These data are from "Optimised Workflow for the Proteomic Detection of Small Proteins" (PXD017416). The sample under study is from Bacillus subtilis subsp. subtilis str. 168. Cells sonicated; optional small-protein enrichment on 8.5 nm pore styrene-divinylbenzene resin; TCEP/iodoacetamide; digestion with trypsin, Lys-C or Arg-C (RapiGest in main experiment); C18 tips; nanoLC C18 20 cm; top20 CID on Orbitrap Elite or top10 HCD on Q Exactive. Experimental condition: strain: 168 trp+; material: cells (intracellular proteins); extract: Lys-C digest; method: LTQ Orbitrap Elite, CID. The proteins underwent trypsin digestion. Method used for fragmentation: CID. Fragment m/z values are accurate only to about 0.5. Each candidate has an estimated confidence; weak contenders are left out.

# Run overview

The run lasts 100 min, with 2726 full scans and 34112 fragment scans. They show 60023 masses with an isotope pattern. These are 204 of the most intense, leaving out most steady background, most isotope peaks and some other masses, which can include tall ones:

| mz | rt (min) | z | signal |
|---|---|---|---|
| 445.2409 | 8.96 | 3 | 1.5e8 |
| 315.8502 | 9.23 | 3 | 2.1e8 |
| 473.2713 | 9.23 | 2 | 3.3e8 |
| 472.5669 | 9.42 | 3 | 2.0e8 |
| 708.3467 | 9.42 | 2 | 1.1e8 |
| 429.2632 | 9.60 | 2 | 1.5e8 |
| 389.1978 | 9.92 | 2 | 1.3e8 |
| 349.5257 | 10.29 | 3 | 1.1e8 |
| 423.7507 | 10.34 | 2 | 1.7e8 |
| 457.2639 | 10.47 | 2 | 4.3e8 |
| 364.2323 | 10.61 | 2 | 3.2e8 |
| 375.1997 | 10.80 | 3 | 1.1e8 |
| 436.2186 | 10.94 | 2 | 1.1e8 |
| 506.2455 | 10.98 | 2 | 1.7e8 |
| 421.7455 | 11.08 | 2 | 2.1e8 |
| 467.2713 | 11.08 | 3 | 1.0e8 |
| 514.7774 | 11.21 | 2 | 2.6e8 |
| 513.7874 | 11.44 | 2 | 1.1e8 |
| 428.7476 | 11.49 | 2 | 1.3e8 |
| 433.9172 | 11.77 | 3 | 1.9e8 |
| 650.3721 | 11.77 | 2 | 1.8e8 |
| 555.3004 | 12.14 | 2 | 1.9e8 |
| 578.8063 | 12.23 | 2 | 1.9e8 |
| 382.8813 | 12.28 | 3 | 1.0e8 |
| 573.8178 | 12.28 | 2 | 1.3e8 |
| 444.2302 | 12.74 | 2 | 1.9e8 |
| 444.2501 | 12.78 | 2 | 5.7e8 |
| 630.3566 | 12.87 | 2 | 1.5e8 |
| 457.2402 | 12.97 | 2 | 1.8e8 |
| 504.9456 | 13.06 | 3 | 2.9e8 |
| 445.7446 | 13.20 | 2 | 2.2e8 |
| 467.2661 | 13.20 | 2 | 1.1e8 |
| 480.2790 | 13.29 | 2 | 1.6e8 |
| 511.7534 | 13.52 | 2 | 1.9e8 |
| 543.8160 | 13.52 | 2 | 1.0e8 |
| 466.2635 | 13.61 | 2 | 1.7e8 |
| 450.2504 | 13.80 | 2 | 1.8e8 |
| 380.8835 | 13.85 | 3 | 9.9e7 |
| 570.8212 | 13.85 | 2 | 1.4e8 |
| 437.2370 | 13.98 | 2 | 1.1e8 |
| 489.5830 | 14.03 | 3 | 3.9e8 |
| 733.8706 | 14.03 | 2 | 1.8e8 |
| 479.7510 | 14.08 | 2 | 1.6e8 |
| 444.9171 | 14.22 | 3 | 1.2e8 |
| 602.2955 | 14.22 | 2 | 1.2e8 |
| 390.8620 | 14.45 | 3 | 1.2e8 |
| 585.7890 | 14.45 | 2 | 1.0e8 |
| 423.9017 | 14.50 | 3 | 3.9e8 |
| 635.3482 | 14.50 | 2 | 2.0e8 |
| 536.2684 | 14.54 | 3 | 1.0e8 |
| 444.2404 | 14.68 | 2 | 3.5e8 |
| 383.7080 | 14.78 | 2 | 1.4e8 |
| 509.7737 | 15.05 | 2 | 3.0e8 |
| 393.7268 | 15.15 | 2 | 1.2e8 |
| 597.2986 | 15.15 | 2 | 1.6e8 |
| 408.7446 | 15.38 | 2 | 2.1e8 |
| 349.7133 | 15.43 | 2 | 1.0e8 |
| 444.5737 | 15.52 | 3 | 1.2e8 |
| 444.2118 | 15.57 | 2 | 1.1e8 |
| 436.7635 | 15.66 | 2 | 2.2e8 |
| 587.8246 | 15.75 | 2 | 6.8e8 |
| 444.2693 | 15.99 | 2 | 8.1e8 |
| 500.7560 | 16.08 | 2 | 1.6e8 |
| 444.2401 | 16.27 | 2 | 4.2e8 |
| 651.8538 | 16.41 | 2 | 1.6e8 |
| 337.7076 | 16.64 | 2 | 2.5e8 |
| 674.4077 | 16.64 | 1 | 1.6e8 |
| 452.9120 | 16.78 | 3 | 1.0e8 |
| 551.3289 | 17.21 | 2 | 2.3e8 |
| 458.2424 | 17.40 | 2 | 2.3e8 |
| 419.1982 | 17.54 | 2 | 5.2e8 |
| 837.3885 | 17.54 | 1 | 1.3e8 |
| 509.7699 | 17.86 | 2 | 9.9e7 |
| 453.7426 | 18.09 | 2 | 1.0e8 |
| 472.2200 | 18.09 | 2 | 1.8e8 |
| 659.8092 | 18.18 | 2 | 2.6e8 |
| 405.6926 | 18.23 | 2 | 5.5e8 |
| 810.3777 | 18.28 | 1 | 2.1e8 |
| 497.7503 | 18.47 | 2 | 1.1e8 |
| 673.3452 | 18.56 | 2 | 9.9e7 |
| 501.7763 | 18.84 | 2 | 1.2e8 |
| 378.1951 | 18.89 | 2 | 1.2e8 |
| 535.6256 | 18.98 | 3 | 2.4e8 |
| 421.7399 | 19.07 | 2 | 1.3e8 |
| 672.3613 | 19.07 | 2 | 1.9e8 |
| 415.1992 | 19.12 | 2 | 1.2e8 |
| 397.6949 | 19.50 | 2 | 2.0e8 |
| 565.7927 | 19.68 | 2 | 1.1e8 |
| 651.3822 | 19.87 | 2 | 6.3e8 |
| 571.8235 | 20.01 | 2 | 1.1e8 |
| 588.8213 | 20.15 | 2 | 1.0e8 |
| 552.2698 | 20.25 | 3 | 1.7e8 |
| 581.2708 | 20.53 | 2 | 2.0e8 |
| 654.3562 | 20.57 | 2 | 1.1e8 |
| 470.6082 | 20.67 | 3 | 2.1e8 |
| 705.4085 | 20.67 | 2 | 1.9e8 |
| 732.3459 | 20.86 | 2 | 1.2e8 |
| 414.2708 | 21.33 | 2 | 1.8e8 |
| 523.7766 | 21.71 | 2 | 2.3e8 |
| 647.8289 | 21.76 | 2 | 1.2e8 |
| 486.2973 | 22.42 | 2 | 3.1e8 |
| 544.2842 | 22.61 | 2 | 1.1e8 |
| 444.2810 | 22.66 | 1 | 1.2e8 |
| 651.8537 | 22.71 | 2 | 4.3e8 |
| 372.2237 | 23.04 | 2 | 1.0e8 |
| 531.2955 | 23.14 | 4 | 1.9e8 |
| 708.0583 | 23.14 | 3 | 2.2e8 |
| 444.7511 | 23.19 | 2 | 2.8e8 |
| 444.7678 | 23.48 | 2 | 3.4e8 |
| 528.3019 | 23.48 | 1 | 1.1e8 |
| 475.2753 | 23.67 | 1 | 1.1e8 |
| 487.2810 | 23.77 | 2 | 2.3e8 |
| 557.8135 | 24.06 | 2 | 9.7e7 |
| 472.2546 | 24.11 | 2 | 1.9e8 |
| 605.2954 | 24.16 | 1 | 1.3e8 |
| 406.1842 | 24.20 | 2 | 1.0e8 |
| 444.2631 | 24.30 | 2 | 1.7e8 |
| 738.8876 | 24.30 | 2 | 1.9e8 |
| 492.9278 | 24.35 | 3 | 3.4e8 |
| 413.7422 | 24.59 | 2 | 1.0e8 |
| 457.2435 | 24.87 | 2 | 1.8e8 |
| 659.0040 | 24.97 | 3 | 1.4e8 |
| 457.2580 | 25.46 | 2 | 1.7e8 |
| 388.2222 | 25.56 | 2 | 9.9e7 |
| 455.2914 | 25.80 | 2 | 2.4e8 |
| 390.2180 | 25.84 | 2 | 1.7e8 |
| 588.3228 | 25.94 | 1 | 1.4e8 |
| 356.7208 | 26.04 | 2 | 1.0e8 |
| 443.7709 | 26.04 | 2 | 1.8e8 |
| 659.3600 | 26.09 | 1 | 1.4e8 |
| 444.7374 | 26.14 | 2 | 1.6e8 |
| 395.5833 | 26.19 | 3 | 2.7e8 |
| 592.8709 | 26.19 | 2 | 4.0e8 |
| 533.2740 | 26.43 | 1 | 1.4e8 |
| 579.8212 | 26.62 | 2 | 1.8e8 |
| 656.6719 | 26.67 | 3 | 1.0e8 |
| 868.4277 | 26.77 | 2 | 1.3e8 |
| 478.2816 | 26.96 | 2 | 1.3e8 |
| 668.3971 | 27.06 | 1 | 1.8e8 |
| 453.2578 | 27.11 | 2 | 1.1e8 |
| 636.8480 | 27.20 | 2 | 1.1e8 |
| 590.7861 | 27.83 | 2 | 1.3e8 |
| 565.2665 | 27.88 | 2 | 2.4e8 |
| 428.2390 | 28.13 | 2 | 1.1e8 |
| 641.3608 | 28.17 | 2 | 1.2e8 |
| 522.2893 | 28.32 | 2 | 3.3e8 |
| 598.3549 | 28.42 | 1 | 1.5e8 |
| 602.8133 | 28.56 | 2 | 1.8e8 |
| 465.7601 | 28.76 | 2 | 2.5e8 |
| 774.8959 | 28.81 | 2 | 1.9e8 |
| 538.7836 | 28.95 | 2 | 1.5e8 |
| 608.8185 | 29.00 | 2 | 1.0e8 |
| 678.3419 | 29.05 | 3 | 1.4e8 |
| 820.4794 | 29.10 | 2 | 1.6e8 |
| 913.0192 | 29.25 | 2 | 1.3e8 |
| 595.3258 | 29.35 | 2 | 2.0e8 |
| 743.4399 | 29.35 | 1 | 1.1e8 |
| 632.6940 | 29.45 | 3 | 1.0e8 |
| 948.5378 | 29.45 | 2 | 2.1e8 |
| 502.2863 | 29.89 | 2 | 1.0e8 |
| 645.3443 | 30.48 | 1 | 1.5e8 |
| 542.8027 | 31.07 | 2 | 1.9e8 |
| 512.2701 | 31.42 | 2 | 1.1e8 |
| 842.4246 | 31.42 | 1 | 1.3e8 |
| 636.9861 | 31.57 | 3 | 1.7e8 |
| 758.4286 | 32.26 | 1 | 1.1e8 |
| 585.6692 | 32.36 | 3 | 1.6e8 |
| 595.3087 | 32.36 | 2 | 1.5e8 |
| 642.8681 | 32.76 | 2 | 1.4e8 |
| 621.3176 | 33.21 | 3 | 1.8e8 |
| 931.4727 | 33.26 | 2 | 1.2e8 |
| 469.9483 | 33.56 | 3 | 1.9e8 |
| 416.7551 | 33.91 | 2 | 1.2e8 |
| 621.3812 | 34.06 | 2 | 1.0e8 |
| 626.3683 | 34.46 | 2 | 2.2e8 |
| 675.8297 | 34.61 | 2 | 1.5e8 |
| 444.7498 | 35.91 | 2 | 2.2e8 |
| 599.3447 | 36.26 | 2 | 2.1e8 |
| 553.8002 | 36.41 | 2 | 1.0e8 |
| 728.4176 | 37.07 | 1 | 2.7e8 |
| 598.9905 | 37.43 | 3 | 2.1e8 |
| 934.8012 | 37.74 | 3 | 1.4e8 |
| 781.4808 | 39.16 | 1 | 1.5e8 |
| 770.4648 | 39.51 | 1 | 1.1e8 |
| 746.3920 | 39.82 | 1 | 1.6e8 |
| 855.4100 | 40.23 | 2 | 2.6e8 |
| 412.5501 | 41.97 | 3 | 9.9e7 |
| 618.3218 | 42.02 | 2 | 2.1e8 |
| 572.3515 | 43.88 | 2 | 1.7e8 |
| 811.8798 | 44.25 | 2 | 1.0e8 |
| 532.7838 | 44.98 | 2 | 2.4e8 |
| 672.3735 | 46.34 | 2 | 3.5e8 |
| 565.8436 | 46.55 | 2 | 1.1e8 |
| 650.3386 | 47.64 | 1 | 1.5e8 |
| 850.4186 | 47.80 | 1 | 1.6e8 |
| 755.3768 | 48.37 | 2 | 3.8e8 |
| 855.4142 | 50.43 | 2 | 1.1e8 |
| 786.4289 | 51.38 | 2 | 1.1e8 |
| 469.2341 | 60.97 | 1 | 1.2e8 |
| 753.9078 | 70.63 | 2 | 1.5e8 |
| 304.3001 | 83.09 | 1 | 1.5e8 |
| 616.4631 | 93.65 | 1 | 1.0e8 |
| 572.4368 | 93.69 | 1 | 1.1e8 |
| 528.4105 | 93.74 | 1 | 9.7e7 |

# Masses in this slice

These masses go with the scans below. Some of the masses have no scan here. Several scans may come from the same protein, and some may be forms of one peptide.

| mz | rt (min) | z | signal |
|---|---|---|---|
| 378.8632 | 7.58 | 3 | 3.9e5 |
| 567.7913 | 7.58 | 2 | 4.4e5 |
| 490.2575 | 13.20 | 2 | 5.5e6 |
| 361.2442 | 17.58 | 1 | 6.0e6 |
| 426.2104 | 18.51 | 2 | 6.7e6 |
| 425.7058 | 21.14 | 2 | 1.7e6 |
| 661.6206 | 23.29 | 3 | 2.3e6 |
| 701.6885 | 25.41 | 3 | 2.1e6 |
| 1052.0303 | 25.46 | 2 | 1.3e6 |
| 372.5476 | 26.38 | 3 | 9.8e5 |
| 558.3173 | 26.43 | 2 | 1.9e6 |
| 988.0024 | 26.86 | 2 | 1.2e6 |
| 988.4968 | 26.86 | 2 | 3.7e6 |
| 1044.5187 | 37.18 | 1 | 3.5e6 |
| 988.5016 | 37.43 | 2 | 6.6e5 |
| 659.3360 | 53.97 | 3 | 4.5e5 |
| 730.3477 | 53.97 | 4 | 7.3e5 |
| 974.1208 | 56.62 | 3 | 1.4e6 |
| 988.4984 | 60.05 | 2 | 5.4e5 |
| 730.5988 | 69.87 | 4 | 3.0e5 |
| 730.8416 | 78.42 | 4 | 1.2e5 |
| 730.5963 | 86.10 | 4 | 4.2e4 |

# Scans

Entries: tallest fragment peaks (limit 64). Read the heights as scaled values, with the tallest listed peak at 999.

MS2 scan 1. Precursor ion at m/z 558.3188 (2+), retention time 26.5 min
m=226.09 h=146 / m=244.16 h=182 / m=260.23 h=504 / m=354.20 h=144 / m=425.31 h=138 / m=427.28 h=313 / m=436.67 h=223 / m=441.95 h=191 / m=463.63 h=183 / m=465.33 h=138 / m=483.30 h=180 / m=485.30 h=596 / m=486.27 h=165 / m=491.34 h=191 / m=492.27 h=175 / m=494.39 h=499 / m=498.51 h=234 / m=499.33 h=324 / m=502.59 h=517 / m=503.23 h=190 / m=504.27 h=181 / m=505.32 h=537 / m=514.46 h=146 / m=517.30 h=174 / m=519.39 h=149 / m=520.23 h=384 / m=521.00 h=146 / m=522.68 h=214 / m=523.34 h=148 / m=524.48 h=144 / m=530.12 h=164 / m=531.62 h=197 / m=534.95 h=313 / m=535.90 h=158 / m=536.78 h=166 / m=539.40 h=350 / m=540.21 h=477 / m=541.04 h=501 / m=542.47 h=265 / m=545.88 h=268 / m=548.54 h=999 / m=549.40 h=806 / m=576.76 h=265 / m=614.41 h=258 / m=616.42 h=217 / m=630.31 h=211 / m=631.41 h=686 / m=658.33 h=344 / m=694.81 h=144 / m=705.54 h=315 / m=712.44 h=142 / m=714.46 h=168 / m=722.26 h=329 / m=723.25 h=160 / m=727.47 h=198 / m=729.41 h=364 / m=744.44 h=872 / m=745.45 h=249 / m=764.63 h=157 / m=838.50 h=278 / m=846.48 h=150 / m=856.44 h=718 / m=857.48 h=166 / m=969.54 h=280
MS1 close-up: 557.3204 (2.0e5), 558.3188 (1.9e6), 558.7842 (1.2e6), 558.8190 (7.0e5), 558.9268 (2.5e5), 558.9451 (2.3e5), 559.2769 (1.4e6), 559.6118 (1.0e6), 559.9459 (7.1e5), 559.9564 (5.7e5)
Peptide call: GADKIELELK (very high)
Fragment matches: 744.44 -> y6, 856.44 -> b8, 631.41 -> y5, 485.30 -> b5, 260.23 -> y2, 494.39 -> y8^2+, 969.54 -> b9, 838.50 -> b8-H2O, 614.41 -> b6 or y5-NH3, 745.45 -> y6 iso1, 727.47 -> b7, 244.16 -> b3, 857.48 -> b8 iso1, 486.27 -> b5 iso1, 226.09 -> b3-H2O, 354.20 -> b4-H2O

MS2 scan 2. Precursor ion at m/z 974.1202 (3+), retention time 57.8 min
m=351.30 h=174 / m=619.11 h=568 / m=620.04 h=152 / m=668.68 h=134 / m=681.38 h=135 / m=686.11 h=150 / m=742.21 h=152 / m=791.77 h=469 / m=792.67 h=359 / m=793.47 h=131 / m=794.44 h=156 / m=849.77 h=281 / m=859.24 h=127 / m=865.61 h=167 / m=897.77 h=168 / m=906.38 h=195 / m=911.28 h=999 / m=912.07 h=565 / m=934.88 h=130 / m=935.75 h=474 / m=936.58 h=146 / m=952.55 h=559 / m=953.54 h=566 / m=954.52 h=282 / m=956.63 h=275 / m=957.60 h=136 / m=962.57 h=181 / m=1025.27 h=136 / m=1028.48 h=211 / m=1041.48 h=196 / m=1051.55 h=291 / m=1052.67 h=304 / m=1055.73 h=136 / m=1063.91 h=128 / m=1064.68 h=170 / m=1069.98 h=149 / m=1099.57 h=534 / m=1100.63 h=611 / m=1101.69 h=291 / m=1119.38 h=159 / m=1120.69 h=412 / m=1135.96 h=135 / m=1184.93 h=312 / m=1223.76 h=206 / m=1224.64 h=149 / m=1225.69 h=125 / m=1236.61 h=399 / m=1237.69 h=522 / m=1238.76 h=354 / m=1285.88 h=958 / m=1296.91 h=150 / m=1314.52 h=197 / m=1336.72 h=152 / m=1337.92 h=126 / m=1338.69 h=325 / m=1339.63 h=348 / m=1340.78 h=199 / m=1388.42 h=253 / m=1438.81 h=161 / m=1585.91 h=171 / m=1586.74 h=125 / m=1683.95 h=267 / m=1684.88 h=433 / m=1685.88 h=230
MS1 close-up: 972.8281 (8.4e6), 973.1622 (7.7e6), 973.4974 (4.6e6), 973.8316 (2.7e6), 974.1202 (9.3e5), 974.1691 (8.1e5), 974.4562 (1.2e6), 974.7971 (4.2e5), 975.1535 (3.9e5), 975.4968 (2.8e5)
Peptide call: GFGFIER[+0.9840]EN[+0.9840]GDDVFVHFSAIQSDGFK (moderate); or GFGFIEREN[+0.9840]GDDVFVHFSAIQSDGFK isolated at M+1 (very low)
Fragment matches under the best match: 911.28 -> b16^2+, 1285.88 -> b23^2+, 619.11 -> y11^2+, 952.55 -> y9, 1099.57 -> y10, 791.77 -> y14^2+, 1684.88 -> b15, 1120.69 -> b20^2+, 1236.61 -> y11, 1339.63 -> b12, 1184.93 -> b21^2+, 1052.67 -> b9, 1685.88 -> b15 iso1, 1028.48 -> b18^2+, 1340.78 -> b12 iso1, 1314.52 -> b24^2+, 906.38 -> y16^2+ or y24^3+, 351.30 -> y3, 865.61 -> y8, 1438.81 -> b13, 794.44 -> y7, 742.21 -> y13^2+, 686.11 -> b18^3+, 681.38 -> y6, 1135.96 -> y20^2+, 668.68 -> y12^2+, 934.88 -> y17^2+, 1063.91 -> b19^2+

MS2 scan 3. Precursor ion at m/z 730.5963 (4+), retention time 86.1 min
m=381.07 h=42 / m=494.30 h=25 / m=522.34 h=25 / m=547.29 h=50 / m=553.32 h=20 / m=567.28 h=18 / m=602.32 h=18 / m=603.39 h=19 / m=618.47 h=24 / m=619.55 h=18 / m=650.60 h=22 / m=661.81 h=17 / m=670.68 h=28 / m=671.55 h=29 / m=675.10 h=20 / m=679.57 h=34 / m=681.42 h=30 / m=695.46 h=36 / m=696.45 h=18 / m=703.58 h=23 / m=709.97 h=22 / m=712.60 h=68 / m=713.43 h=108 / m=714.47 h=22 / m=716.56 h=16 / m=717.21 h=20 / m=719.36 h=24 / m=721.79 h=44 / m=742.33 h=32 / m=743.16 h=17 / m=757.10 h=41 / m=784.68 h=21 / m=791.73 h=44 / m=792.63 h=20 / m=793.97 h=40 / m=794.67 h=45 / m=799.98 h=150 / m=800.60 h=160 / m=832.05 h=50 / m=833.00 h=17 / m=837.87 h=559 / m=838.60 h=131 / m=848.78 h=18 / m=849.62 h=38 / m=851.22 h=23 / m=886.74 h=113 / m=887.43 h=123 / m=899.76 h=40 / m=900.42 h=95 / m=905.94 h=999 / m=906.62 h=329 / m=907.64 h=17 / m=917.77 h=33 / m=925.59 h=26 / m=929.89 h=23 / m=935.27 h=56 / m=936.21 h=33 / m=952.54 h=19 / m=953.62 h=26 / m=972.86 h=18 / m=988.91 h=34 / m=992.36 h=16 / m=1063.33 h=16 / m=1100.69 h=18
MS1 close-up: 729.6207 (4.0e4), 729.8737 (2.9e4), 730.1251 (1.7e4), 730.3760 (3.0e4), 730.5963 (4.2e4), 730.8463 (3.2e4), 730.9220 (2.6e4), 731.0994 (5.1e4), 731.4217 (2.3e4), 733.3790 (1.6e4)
Peptide call: GFGFIEREN[+0.9840]GDDVFVHFSAIQSDGFK (moderate)
Fragment matches: 905.94 -> y24^3+, 837.87 -> y22^3+, 906.62 -> y16^2+, 799.98 -> y21^3+, 886.74 -> y23^3+, 681.42 -> y6, 522.34 -> b5, 719.36 -> b13^2+

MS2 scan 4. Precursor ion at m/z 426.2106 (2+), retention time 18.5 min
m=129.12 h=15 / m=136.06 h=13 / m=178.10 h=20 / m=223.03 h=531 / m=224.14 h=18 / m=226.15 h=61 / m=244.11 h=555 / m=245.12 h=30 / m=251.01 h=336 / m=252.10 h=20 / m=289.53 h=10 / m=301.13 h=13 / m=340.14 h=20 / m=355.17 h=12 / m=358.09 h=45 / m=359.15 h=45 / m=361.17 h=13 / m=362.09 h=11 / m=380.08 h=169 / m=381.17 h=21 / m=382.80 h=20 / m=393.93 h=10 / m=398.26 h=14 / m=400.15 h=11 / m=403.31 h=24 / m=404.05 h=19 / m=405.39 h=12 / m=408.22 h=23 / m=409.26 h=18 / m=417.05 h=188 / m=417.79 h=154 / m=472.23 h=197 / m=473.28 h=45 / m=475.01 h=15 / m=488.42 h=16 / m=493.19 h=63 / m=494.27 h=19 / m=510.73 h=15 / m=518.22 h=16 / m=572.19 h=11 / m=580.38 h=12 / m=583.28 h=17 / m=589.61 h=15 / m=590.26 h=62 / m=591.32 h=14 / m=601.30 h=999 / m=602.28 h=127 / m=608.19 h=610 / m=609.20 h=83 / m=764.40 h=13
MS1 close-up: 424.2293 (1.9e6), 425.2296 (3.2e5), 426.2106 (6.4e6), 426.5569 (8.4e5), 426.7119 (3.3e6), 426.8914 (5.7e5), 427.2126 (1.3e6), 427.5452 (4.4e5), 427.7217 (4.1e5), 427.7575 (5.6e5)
Peptide call: SYELDPK (very high)
Fragment matches: 601.30 -> y5, 608.19 -> b5, 244.11 -> y2, 223.03 -> a2, 251.01 -> b2, 472.23 -> y4, 417.05 -> precursor-H2O^2+, 380.08 -> b3, 602.28 -> y5 iso1, 609.20 -> b5 iso1, 493.19 -> b4, 590.26 -> b5-H2O, 226.15 -> y2-H2O, 473.28 -> y4 iso1, 359.15 -> y3, 381.17 -> b3 iso1, 494.27 -> b4 iso1, 591.32 -> b5-H2O iso1

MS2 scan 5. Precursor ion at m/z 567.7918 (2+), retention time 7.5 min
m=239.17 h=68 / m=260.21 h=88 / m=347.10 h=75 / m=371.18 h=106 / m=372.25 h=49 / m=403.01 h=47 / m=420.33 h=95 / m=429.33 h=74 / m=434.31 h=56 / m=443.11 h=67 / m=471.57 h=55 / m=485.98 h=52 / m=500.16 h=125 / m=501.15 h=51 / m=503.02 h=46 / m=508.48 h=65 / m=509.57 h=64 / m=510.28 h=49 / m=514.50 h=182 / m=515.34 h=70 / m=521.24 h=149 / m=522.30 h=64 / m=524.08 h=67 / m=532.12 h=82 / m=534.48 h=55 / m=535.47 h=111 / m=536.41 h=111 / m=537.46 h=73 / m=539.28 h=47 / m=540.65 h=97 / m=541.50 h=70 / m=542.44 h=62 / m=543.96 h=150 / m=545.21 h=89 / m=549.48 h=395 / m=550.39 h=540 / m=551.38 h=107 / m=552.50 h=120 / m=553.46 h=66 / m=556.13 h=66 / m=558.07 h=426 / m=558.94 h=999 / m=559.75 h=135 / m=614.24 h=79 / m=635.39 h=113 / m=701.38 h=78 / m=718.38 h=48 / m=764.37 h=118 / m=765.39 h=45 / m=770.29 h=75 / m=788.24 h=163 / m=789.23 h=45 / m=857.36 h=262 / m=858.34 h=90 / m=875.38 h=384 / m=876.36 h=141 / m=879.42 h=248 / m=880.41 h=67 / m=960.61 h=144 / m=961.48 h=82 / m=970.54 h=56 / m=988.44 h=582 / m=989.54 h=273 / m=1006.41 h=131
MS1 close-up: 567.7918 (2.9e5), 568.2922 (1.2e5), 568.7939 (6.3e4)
Peptide call: VRDENSSSLK (very high)
Fragment matches: 558.94 -> precursor-H2O^2+, 988.44 -> b9, 875.38 -> b8, 989.54 -> b9 iso1, 857.36 -> b8-H2O, 879.42 -> y8, 788.24 -> b7, 521.24 -> y5, 876.36 -> b8 iso1, 500.16 -> b4, 764.37 -> y7, 635.39 -> y6, 371.18 -> b3, 260.21 -> y2, 614.24 -> b5, 701.38 -> b6, 770.29 -> b7-H2O, 347.10 -> y3, 239.17 -> b2-NH3, 880.41 -> y8 iso1, 522.30 -> y5 iso1, 970.54 -> b9-H2O, 434.31 -> y4, 501.15 -> b4 iso1, 765.39 -> y7 iso1, 789.23 -> b7 iso1

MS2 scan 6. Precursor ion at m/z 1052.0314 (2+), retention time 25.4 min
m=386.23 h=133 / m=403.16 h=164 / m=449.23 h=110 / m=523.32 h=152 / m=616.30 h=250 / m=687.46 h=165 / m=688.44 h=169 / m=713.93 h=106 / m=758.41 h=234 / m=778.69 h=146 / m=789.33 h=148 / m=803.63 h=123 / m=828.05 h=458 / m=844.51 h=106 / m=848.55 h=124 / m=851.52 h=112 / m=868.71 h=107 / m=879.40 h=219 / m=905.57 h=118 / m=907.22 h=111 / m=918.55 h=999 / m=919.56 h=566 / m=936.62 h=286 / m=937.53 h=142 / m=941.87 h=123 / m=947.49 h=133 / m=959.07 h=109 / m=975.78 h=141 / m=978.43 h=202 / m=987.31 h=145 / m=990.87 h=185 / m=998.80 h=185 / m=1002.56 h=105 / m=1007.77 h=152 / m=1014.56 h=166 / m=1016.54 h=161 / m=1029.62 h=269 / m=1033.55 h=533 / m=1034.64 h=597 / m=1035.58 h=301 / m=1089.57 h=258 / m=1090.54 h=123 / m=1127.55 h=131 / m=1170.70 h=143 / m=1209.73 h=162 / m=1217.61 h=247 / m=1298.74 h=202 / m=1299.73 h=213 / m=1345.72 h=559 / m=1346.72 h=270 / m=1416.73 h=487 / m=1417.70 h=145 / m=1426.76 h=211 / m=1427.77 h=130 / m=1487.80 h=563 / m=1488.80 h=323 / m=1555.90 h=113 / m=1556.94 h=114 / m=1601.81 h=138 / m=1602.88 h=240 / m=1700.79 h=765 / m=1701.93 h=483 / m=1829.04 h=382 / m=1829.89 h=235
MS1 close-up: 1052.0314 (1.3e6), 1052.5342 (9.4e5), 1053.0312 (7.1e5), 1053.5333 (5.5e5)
Peptide call: VSFDVEQGARGAQAANVQK[+57.0215]A (high)
Fragment matches: 1700.79 -> b17, 1487.80 -> b15, 1345.72 -> b13, 1416.73 -> b14, 1701.93 -> b17 iso1, 828.05 -> y16^2+, 1829.04 -> b18, 1488.80 -> b15 iso1, 1346.72 -> b13 iso1, 1089.57 -> b10, 616.30 -> y5, 1217.61 -> b12, 1829.89 -> b18 iso1, 758.41 -> y7, 1426.76 -> y14, 1298.74 -> y13, 1014.56 -> y10, 687.46 -> y6, 403.16 -> y3, 1007.77 -> b19^2+, 778.69 -> y15^2+, 1417.70 -> b14 iso1, 1170.70 -> y11, 1601.81 -> b16, 386.23 -> y3-NH3, 1427.77 -> y14 iso1, 1090.54 -> b10 iso1, 1556.94 -> y15 iso1, 1555.90 -> y15, 449.23 -> b4, 959.07 -> y18^2+, 844.51 -> b8-H2O, 713.93 -> y14^2+, 1002.56 -> y19^2+

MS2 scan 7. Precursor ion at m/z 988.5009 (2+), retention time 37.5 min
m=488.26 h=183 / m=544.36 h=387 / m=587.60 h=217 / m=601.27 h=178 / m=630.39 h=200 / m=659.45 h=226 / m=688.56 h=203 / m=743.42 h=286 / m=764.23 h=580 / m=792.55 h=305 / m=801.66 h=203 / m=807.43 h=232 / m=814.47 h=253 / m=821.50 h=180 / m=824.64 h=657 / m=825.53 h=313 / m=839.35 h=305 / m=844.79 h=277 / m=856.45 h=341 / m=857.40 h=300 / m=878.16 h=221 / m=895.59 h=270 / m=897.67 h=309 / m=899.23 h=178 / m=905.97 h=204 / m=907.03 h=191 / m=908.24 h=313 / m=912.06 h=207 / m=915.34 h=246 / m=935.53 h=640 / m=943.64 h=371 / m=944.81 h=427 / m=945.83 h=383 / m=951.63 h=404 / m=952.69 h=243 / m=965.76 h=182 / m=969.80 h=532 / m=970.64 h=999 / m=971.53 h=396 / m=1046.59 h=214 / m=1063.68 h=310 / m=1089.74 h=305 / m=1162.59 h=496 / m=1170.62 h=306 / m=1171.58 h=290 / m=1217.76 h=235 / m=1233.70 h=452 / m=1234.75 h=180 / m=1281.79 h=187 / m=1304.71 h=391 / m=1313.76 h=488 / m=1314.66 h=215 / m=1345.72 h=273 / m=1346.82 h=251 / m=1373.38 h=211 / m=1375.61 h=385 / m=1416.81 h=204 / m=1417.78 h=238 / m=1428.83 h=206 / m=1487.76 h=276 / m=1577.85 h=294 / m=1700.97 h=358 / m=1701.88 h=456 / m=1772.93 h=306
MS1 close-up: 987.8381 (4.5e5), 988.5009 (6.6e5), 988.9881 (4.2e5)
Peptide call: VSFDVEQGARGAQAANVQK isolated at M+1 (moderate); or VSFDVEQGARGAQ[+0.9840]AANVQK (very low)
Fragment matches under the best match: 764.23 -> y15^2+, 1701.88 -> b17 iso1, 1700.97 -> b17, 1170.62 -> y12, 1089.74 -> b10, 1487.76 -> b15, 1345.72 -> b13, 1346.82 -> b13 iso1, 915.34 -> b9-H2O, 1217.76 -> b12, 659.45 -> b6-H2O, 1416.81 -> b14, 801.66 -> b16^2+, 630.39 -> y6, 488.26 -> y4, 821.50 -> y16^2+

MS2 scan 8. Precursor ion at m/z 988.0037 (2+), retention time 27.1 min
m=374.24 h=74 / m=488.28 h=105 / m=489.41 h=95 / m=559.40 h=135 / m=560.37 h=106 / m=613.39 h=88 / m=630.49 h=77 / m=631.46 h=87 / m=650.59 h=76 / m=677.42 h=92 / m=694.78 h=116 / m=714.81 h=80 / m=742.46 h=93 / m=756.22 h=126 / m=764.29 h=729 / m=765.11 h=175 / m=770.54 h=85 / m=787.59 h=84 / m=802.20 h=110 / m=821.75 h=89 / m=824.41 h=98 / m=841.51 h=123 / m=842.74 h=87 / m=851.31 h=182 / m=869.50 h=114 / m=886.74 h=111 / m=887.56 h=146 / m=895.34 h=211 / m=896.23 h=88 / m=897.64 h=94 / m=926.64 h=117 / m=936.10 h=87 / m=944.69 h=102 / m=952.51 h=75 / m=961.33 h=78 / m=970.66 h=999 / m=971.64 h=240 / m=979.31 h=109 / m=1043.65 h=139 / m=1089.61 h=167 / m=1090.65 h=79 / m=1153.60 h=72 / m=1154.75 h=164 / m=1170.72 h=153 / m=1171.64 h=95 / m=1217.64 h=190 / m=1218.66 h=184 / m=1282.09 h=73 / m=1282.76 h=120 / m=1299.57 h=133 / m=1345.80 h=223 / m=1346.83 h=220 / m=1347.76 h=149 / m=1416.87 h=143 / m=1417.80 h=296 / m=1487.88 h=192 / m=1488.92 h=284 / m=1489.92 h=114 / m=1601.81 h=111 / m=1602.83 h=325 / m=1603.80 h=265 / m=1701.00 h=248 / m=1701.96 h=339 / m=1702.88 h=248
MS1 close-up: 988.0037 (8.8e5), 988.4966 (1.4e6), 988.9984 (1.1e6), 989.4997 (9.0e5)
Compared with scan 6, the neutral mass is about 128.06 Da lighter. The peaks in common include that scan's b10, b12, b13, b14, b15, b16 and b17. Moved by the same mass: that scan's y5 to 488.28 (y4 here), y6 to 559.40 (y5 here), y7 to 630.49 (y6 here), y10 to 886.74 (y9 here), y13 to 1170.72 (y12 here).
Peptide call: VSFDVEQGARGAQAANVQK (very high)
Fragment matches: 764.29 -> y15^2+, 1701.00 -> b17, 1345.80 -> b13, 1346.83 -> b13 iso1, 895.34 -> y17^2+, 1487.88 -> b15, 1217.64 -> b12, 1218.66 -> b12 iso1, 1089.61 -> b10, 1170.72 -> y12, 1416.87 -> b14, 559.40 -> y5, 1601.81 -> b16, 886.74 -> y9, 979.31 -> precursor-H2O^2+, 488.28 -> y4, 1171.64 -> y12 iso1, 677.42 -> b6, 821.75 -> y16^2+, 613.39 -> y6-NH3, 787.59 -> b7-H2O, 1090.65 -> b10 iso1, 630.49 -> y6, 374.24 -> y3, 1153.60 -> y12-NH3

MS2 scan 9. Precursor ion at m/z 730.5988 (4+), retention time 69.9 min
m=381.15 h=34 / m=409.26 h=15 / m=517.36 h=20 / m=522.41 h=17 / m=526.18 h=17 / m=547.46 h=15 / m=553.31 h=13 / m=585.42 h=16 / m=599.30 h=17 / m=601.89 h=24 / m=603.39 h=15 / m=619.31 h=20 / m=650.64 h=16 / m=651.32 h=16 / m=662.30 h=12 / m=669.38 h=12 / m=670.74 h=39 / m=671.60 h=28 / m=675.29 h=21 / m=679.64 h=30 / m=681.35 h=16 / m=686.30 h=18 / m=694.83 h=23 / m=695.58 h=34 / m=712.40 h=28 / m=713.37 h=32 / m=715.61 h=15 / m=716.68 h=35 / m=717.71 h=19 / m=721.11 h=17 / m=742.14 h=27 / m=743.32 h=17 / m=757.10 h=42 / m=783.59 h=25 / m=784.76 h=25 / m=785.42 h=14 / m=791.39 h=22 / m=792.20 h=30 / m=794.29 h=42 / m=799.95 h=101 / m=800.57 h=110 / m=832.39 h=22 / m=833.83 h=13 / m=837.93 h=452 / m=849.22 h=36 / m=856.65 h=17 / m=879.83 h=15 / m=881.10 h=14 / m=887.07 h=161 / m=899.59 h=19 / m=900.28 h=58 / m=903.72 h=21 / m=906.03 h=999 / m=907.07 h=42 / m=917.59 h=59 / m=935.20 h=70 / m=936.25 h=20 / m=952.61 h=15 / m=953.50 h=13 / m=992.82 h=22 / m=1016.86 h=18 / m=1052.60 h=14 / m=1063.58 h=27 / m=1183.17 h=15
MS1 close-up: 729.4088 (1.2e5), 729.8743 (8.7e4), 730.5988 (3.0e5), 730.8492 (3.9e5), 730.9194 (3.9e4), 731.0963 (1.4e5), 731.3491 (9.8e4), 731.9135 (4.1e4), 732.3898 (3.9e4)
Peptide call: GFGFIERENGDDVFVHFSAIQSDGFK isolated at M+1 (high)
Fragment matches: 799.95 -> y21^3+, 794.29 -> y7, 849.22 -> y15^2+, 742.14 -> y13^2+, 791.39 -> y14^2+

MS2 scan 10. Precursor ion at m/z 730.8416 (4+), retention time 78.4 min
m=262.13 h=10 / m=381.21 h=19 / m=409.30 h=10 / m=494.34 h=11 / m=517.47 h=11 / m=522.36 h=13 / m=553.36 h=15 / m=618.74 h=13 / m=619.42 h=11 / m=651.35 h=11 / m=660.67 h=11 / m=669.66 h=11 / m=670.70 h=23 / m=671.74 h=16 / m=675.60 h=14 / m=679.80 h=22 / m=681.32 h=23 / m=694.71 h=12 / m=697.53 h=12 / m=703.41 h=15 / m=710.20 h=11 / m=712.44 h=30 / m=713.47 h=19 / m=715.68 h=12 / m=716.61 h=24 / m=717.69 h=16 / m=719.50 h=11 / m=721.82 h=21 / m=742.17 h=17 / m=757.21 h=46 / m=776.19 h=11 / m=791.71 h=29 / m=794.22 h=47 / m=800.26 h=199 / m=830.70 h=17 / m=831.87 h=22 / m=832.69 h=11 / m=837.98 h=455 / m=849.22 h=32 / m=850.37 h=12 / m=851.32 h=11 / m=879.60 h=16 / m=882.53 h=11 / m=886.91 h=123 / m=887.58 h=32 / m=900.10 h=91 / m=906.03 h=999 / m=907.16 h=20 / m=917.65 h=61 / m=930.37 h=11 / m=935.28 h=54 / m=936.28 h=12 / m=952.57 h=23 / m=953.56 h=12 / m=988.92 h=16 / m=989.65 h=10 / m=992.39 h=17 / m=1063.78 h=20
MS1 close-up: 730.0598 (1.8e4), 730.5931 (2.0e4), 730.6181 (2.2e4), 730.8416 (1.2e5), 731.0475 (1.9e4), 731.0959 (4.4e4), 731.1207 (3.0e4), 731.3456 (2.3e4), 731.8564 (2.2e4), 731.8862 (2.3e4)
Peptide call: GFGFIEREN[+0.9840]GDDVFVHFSAIQSDGFK isolated at M+1 (moderate); or GFGFIER[+0.9840]EN[+0.9840]GDDVFVHFSAIQSDGFK (very low)
Fragment matches under the best match: 906.03 -> y24^3+, 837.98 -> y22^3+, 800.26 -> y21^3+, 886.91 -> y23^3+, 900.10 -> y24-H2O^3+ or y24-NH3^3+, 757.21 -> y20^3+, 849.22 -> y15^2+, 791.71 -> y14^2+, 952.57 -> y9, 681.32 -> y6, 1063.78 -> b19^2+, 953.56 -> y9 iso1

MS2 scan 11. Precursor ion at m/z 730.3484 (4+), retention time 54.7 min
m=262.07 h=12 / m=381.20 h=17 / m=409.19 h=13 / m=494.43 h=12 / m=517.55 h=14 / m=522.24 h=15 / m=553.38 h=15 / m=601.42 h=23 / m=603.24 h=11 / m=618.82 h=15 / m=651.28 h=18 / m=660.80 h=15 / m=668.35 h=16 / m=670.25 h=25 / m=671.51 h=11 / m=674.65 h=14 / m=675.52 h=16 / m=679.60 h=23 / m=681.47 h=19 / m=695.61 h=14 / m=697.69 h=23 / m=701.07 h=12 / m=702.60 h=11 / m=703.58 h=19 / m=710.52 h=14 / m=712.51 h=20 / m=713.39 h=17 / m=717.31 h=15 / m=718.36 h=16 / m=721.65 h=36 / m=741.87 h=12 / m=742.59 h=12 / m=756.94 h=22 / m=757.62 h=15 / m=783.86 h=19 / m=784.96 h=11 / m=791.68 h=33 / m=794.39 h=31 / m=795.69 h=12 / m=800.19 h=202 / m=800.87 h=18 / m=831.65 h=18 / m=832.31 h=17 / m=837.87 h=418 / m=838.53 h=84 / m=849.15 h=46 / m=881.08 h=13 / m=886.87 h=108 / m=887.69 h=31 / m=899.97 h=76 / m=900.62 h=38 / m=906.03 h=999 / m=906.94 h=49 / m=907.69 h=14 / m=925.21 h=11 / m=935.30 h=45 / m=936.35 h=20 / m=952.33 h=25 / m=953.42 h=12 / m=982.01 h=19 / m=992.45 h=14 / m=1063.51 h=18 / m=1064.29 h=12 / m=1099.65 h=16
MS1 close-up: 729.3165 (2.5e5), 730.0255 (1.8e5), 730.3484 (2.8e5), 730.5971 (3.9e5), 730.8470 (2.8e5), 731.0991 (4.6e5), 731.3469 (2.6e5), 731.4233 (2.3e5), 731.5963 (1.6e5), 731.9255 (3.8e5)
Peptide call: GFGFIERENGDDVFVHFSAIQSDGFK (very high)
Fragment matches: 837.87 -> y22^3+, 800.19 -> y21^3+, 886.87 -> y23^3+, 849.15 -> y15^2+, 791.68 -> y14^2+, 794.39 -> y7, 952.33 -> y9, 756.94 -> y20^3+, 953.42 -> y9 iso1

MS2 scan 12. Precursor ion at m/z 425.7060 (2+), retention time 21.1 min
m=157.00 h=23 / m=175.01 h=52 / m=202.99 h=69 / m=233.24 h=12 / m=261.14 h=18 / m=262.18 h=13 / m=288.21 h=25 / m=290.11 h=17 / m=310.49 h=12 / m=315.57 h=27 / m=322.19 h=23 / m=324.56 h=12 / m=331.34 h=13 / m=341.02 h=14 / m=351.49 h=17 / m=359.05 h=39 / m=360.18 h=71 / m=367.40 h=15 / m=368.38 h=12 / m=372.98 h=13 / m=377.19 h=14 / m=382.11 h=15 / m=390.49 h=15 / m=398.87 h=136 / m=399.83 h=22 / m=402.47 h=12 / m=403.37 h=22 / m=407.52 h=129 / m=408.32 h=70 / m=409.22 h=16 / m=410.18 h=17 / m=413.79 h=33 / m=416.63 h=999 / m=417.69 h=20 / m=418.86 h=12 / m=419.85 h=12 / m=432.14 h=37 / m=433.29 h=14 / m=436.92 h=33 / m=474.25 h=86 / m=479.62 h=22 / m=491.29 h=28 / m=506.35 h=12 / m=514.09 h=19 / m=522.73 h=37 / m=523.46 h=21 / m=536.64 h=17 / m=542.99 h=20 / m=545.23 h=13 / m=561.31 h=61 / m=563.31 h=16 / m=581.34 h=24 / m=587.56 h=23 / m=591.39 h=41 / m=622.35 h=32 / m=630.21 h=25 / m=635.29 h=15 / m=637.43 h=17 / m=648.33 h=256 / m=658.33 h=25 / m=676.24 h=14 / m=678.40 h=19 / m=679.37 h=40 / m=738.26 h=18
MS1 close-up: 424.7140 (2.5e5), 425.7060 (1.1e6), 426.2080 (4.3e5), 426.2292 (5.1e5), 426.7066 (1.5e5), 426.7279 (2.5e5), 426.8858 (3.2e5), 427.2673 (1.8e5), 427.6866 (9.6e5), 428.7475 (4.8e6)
Peptide call: SDSSWIR (very high)
Fragment matches: 416.63 -> precursor-H2O^2+, 648.33 -> y5, 474.25 -> y3, 202.99 -> b2, 561.31 -> y4, 359.05 -> b4-H2O, 658.33 -> b6-H2O, 288.21 -> y2, 157.00 -> y1-H2O

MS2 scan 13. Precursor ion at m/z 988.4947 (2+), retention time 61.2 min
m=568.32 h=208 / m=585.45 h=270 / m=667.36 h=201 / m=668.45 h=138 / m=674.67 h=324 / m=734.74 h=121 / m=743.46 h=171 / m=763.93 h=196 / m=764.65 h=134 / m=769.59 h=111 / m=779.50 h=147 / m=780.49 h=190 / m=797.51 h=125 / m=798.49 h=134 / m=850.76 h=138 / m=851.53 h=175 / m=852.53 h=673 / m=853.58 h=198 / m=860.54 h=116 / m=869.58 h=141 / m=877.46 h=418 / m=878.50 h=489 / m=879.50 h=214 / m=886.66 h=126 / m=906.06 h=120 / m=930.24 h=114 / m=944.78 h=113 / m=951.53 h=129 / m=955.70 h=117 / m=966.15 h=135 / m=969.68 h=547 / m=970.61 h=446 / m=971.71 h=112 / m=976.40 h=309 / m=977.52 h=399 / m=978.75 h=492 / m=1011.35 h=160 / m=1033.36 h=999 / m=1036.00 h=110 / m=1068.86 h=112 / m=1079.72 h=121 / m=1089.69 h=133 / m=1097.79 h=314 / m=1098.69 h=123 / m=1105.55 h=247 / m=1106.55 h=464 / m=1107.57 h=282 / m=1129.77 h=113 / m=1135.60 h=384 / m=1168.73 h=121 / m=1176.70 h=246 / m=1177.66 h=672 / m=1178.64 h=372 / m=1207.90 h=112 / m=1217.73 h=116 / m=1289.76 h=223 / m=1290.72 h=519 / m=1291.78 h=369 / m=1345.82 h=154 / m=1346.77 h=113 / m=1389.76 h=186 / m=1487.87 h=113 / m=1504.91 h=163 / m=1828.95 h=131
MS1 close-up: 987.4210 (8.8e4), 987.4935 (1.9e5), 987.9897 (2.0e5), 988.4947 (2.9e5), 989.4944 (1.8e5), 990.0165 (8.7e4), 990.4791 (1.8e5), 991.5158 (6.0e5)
Peptide call: VSFDVEQGARGAQAANVQK isolated at M+1 (very low)
Fragment matches: 978.75 -> precursor-H2O^2+, 763.93 -> y15^2+, 1345.82 -> b13, 1089.69 -> b10, 1828.95 -> b18, 886.66 -> y9, 1217.73 -> b12, 1346.77 -> b13 iso1, 1487.87 -> b15

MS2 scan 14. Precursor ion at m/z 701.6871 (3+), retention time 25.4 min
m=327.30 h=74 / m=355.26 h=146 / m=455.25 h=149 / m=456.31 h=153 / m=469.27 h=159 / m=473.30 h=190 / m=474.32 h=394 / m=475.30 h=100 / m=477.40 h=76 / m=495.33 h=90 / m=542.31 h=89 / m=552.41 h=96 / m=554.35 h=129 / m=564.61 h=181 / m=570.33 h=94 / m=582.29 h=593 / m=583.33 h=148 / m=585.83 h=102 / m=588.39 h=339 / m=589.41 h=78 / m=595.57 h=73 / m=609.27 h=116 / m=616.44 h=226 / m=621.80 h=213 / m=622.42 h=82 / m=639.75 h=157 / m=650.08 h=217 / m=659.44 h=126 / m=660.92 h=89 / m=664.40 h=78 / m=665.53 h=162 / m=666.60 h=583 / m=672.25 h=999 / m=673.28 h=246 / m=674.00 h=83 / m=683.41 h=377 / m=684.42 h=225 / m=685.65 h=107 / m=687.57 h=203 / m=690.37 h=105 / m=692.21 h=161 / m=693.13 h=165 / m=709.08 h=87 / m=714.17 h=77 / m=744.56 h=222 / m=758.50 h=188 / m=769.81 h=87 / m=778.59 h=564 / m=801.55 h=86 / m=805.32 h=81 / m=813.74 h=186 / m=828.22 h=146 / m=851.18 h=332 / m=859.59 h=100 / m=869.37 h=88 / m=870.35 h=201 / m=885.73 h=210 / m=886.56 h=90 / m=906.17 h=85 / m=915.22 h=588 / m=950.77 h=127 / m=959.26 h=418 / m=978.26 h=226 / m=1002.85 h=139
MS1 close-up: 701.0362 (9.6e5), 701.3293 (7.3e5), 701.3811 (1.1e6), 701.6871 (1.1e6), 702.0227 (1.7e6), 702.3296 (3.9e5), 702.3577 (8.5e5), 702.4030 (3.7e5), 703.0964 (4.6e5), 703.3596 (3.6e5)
The same neutral mass as scan 6, at another charge and at about the same time. Recurring here: that scan's y5, y6, y7, y14^2+, y15^2+, y16^2+, y18^2+ and y19^2+.
Peptide call: VSFDVEQGARGAQAANVQK[+57.0215]A (moderate)
Fragment matches: 672.25 -> b19^3+, 915.22 -> b18^2+, 778.59 -> y15^2+, 959.26 -> y18^2+, 851.18 -> b17^2+, 616.44 -> y5, 744.56 -> b15^2+, 650.08 -> y13^2+, 621.80 -> y12^2+, 885.73 -> y17^2+, 687.57 -> y6, 758.50 -> y7, 828.22 -> y16^2+, 1002.85 -> y19^2+, 659.44 -> b6-H2O, 609.27 -> b12^2+, 585.83 -> y11^2+, 709.08 -> b14^2+, 801.55 -> b16^2+, 805.32 -> b7, 664.40 -> b13-H2O^2+, 714.17 -> y14^2+

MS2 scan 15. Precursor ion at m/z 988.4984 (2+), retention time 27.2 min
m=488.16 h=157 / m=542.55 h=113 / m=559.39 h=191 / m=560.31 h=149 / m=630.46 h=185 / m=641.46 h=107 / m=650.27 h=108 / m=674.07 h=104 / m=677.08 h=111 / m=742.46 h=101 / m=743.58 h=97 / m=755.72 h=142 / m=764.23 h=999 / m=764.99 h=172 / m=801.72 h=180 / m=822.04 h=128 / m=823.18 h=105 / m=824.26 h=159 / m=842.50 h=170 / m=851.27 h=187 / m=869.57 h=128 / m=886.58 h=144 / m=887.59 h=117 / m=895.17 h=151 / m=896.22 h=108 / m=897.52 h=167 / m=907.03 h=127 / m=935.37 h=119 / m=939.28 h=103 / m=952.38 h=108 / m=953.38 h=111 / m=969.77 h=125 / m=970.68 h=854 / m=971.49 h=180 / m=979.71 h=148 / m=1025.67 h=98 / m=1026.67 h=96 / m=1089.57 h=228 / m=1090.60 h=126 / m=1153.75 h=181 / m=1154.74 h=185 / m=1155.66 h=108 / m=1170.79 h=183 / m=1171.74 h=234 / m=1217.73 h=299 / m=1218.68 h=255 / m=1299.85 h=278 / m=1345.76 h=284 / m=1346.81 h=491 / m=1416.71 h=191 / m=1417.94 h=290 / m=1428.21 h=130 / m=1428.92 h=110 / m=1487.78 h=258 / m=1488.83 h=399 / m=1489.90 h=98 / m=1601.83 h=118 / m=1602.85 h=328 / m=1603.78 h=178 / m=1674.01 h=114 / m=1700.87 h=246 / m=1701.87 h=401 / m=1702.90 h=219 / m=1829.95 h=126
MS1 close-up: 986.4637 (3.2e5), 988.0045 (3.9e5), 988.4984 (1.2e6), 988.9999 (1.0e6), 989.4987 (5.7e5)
Compared with scan 8, this peptide measures about 0.99 Da heavier. Recurring here: that scan's b10, b12, y5, y6, y15^2+ and y16^2+.
Peptide call: VSFDVEQGARGAQ[+0.9840]AANVQK (moderate); or VSFDVEQGARGAQAANVQ[+0.9840]K (very low); or VSFDVEQGARGAQAAN[+0.9840]VQK (very low)
Fragment matches under the best match: 764.23 -> y15^2+, 1346.81 -> b13, 1701.87 -> b17, 1488.83 -> b15, 1602.85 -> b16, 1217.73 -> b12, 1299.85 -> y13, 1218.68 -> b12 iso1, 1171.74 -> y12, 1089.57 -> b10, 1702.90 -> b17 iso1, 559.39 -> y5, 1154.74 -> y12-NH3, 630.46 -> y6, 1153.75 -> y12-H2O, 1603.78 -> b16 iso1, 979.71 -> precursor-H2O^2+, 822.04 -> y16^2+, 869.57 -> y9-H2O, 1829.95 -> b18, 1090.60 -> b10 iso1, 887.59 -> y9, 1428.92 -> y14, 1155.66 -> y12-NH3 iso1, 674.07 -> b13^2+, 939.28 -> y18^2+, 742.46 -> y7-NH3, 1489.90 -> b15 iso1, 1025.67 -> y10-H2O

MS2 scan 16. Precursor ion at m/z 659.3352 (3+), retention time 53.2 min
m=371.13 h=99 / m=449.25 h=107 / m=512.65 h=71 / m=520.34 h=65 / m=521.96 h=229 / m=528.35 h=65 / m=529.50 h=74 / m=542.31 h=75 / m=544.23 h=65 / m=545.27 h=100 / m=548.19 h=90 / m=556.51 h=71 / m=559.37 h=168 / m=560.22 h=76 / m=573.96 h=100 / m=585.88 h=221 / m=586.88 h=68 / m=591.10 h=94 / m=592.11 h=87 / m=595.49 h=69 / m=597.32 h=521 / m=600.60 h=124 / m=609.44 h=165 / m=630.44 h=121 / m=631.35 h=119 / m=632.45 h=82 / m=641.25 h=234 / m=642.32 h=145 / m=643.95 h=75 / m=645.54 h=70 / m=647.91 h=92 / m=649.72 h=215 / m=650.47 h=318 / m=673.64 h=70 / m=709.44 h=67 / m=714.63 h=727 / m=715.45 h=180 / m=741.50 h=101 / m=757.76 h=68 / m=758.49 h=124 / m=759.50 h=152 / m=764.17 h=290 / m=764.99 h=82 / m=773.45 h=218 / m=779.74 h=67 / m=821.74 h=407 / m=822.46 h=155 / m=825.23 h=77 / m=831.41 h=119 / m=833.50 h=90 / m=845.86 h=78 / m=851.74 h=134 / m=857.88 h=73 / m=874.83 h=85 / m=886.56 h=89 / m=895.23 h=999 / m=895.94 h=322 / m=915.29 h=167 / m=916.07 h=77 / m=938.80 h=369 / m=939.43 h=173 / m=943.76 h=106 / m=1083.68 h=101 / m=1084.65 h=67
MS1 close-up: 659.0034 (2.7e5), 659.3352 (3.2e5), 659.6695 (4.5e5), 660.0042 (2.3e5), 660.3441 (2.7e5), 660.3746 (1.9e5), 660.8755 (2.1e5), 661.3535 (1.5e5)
Compared with scan 8, the neutral mass is about 0.99 Da heavier. Recurring here: scan 8's y5, y6, y9, y16^2+ and y17^2+.
Peptide call: VSFDVEQ[+0.9840]GARGAQAANVQK (low); or VSFDVEQGARGAQAANVQK isolated at M+1 (very low); or VSFDVEQGARGAQ[+0.9840]AANVQK (very low)
Fragment matches under the best match: 895.23 -> y17^2+, 714.63 -> y14^2+, 597.32 -> y17^3+, 821.74 -> y16^2+, 938.80 -> y18^2+, 650.47 -> y13^2+, 521.96 -> y10^2+, 585.88 -> y12^2+, 559.37 -> y5, 851.74 -> b17^2+, 758.49 -> y7, 630.44 -> y6, 449.25 -> b4, 741.50 -> y7-NH3, 548.19 -> b5, 886.56 -> y9, 560.22 -> y5 iso1, 709.44 -> b14^2+, 520.34 -> a5

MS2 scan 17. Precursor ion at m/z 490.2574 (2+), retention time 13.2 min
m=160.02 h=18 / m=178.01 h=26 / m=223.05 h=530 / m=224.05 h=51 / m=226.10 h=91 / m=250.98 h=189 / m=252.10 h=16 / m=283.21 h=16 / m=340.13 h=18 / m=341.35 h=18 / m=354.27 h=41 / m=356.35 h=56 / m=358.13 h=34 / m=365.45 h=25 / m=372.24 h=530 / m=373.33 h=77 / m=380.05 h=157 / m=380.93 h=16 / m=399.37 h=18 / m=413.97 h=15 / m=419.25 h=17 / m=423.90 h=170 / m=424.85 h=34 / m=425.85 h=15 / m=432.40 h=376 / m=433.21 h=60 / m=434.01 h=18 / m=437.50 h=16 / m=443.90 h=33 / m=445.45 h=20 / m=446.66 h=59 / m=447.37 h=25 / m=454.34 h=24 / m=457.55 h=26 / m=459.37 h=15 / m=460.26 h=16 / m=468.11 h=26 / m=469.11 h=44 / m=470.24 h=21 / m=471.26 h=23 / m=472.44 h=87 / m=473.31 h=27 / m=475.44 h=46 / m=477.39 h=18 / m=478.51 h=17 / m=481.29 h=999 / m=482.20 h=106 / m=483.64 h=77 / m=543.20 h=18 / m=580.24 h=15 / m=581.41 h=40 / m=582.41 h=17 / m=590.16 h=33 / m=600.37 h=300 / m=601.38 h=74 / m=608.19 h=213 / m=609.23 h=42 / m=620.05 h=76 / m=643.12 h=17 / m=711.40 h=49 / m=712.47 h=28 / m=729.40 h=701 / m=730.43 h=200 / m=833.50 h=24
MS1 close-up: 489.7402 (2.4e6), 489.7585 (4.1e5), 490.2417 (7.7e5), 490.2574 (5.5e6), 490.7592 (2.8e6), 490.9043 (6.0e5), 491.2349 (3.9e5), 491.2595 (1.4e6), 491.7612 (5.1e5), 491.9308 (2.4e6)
Against scan 4, the neutral mass is about 128.09 Da heavier. The peaks in common include scan 4's b2, b3 and b5. Shifted by that mass: that scan's y2 to 372.24 (y3 here), y4 to 600.37 (y5 here), y5 to 729.40 (y6 here).
Peptide call: SYELDPKK (very high)
Fragment matches: 481.29 -> precursor-H2O^2+, 729.40 -> y6, 223.05 -> a2, 372.24 -> y3, 600.37 -> y5, 608.19 -> b5, 730.43 -> y6 iso1, 250.98 -> b2, 380.05 -> b3, 373.33 -> y3 iso1, 601.38 -> y5 iso1, 446.66 -> y7^2+, 711.40 -> y6-H2O, 609.23 -> b5 iso1, 354.27 -> y3-H2O, 590.16 -> b5-H2O, 712.47 -> y6-H2O iso1, 833.50 -> b7, 380.93 -> b3 iso1

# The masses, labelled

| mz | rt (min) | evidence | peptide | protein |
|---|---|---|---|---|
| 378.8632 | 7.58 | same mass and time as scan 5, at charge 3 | VRDENSSSLK | ymfM |
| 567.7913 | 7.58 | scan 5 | VRDENSSSLK | ymfM |
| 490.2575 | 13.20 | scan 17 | SYELDPKK | ymfM |
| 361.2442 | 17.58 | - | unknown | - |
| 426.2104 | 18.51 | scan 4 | SYELDPK | ymfM |
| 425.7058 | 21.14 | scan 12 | SDSSWIR | ymfM |
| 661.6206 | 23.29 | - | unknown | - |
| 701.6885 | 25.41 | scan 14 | VSFDVEQGARGAQAANVQK[+57.0215]A (uncertain) | cspC, if the peptide is right |
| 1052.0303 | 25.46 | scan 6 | VSFDVEQGARGAQAANVQK[+57.0215]A | cspC |
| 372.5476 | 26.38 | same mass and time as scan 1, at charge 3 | GADKIELELK | ymfM |
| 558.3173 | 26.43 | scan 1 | GADKIELELK | ymfM |
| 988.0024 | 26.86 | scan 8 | VSFDVEQGARGAQAANVQK | cspC |
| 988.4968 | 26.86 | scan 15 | VSFDVEQGARGAQ[+0.9840]AANVQK (site uncertain) | cspC |
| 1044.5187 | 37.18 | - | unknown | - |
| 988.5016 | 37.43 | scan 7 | VSFDVEQGARGAQAANVQK isolated at M+1 (modification uncertain) | cspC |
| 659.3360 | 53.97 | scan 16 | VSFDVEQ[+0.9840]GARGAQAANVQK (modification uncertain) | cspC |
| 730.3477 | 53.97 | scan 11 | GFGFIERENGDDVFVHFSAIQSDGFK | cspC |
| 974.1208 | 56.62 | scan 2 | GFGFIER[+0.9840]EN[+0.9840]GDDVFVHFSAIQSDGFK (modification uncertain) | cspC |
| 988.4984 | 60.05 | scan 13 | VSFDVEQGARGAQAANVQK isolated at M+1 (only a guess) | cspC, if the peptide is right |
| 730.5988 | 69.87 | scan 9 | GFGFIERENGDDVFVHFSAIQSDGFK isolated at M+1 | cspC |
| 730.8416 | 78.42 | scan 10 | GFGFIEREN[+0.9840]GDDVFVHFSAIQSDGFK isolated at M+1 (modification uncertain) | cspC |
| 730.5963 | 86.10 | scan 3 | GFGFIEREN[+0.9840]GDDVFVHFSAIQSDGFK (uncertain) | cspC, if the peptide is right |

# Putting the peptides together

- Scans 1, 4, 5, 12 and 17: 5 peptides of Uncharacterized membrane protein YmfM (ymfM, O31771). These scans cover residues 197-206, 208-224 and 264-271 of its 288 residues.
- Scans 2, 6, 7, 8, 9, 10, 11, 15 and 16: 3 peptides of Cold shock protein CspC (cspC, P39158). These scans cover residues 14-39 and 47-66 of its 66 residues. Scans 3, 13 and 14 may belong here too.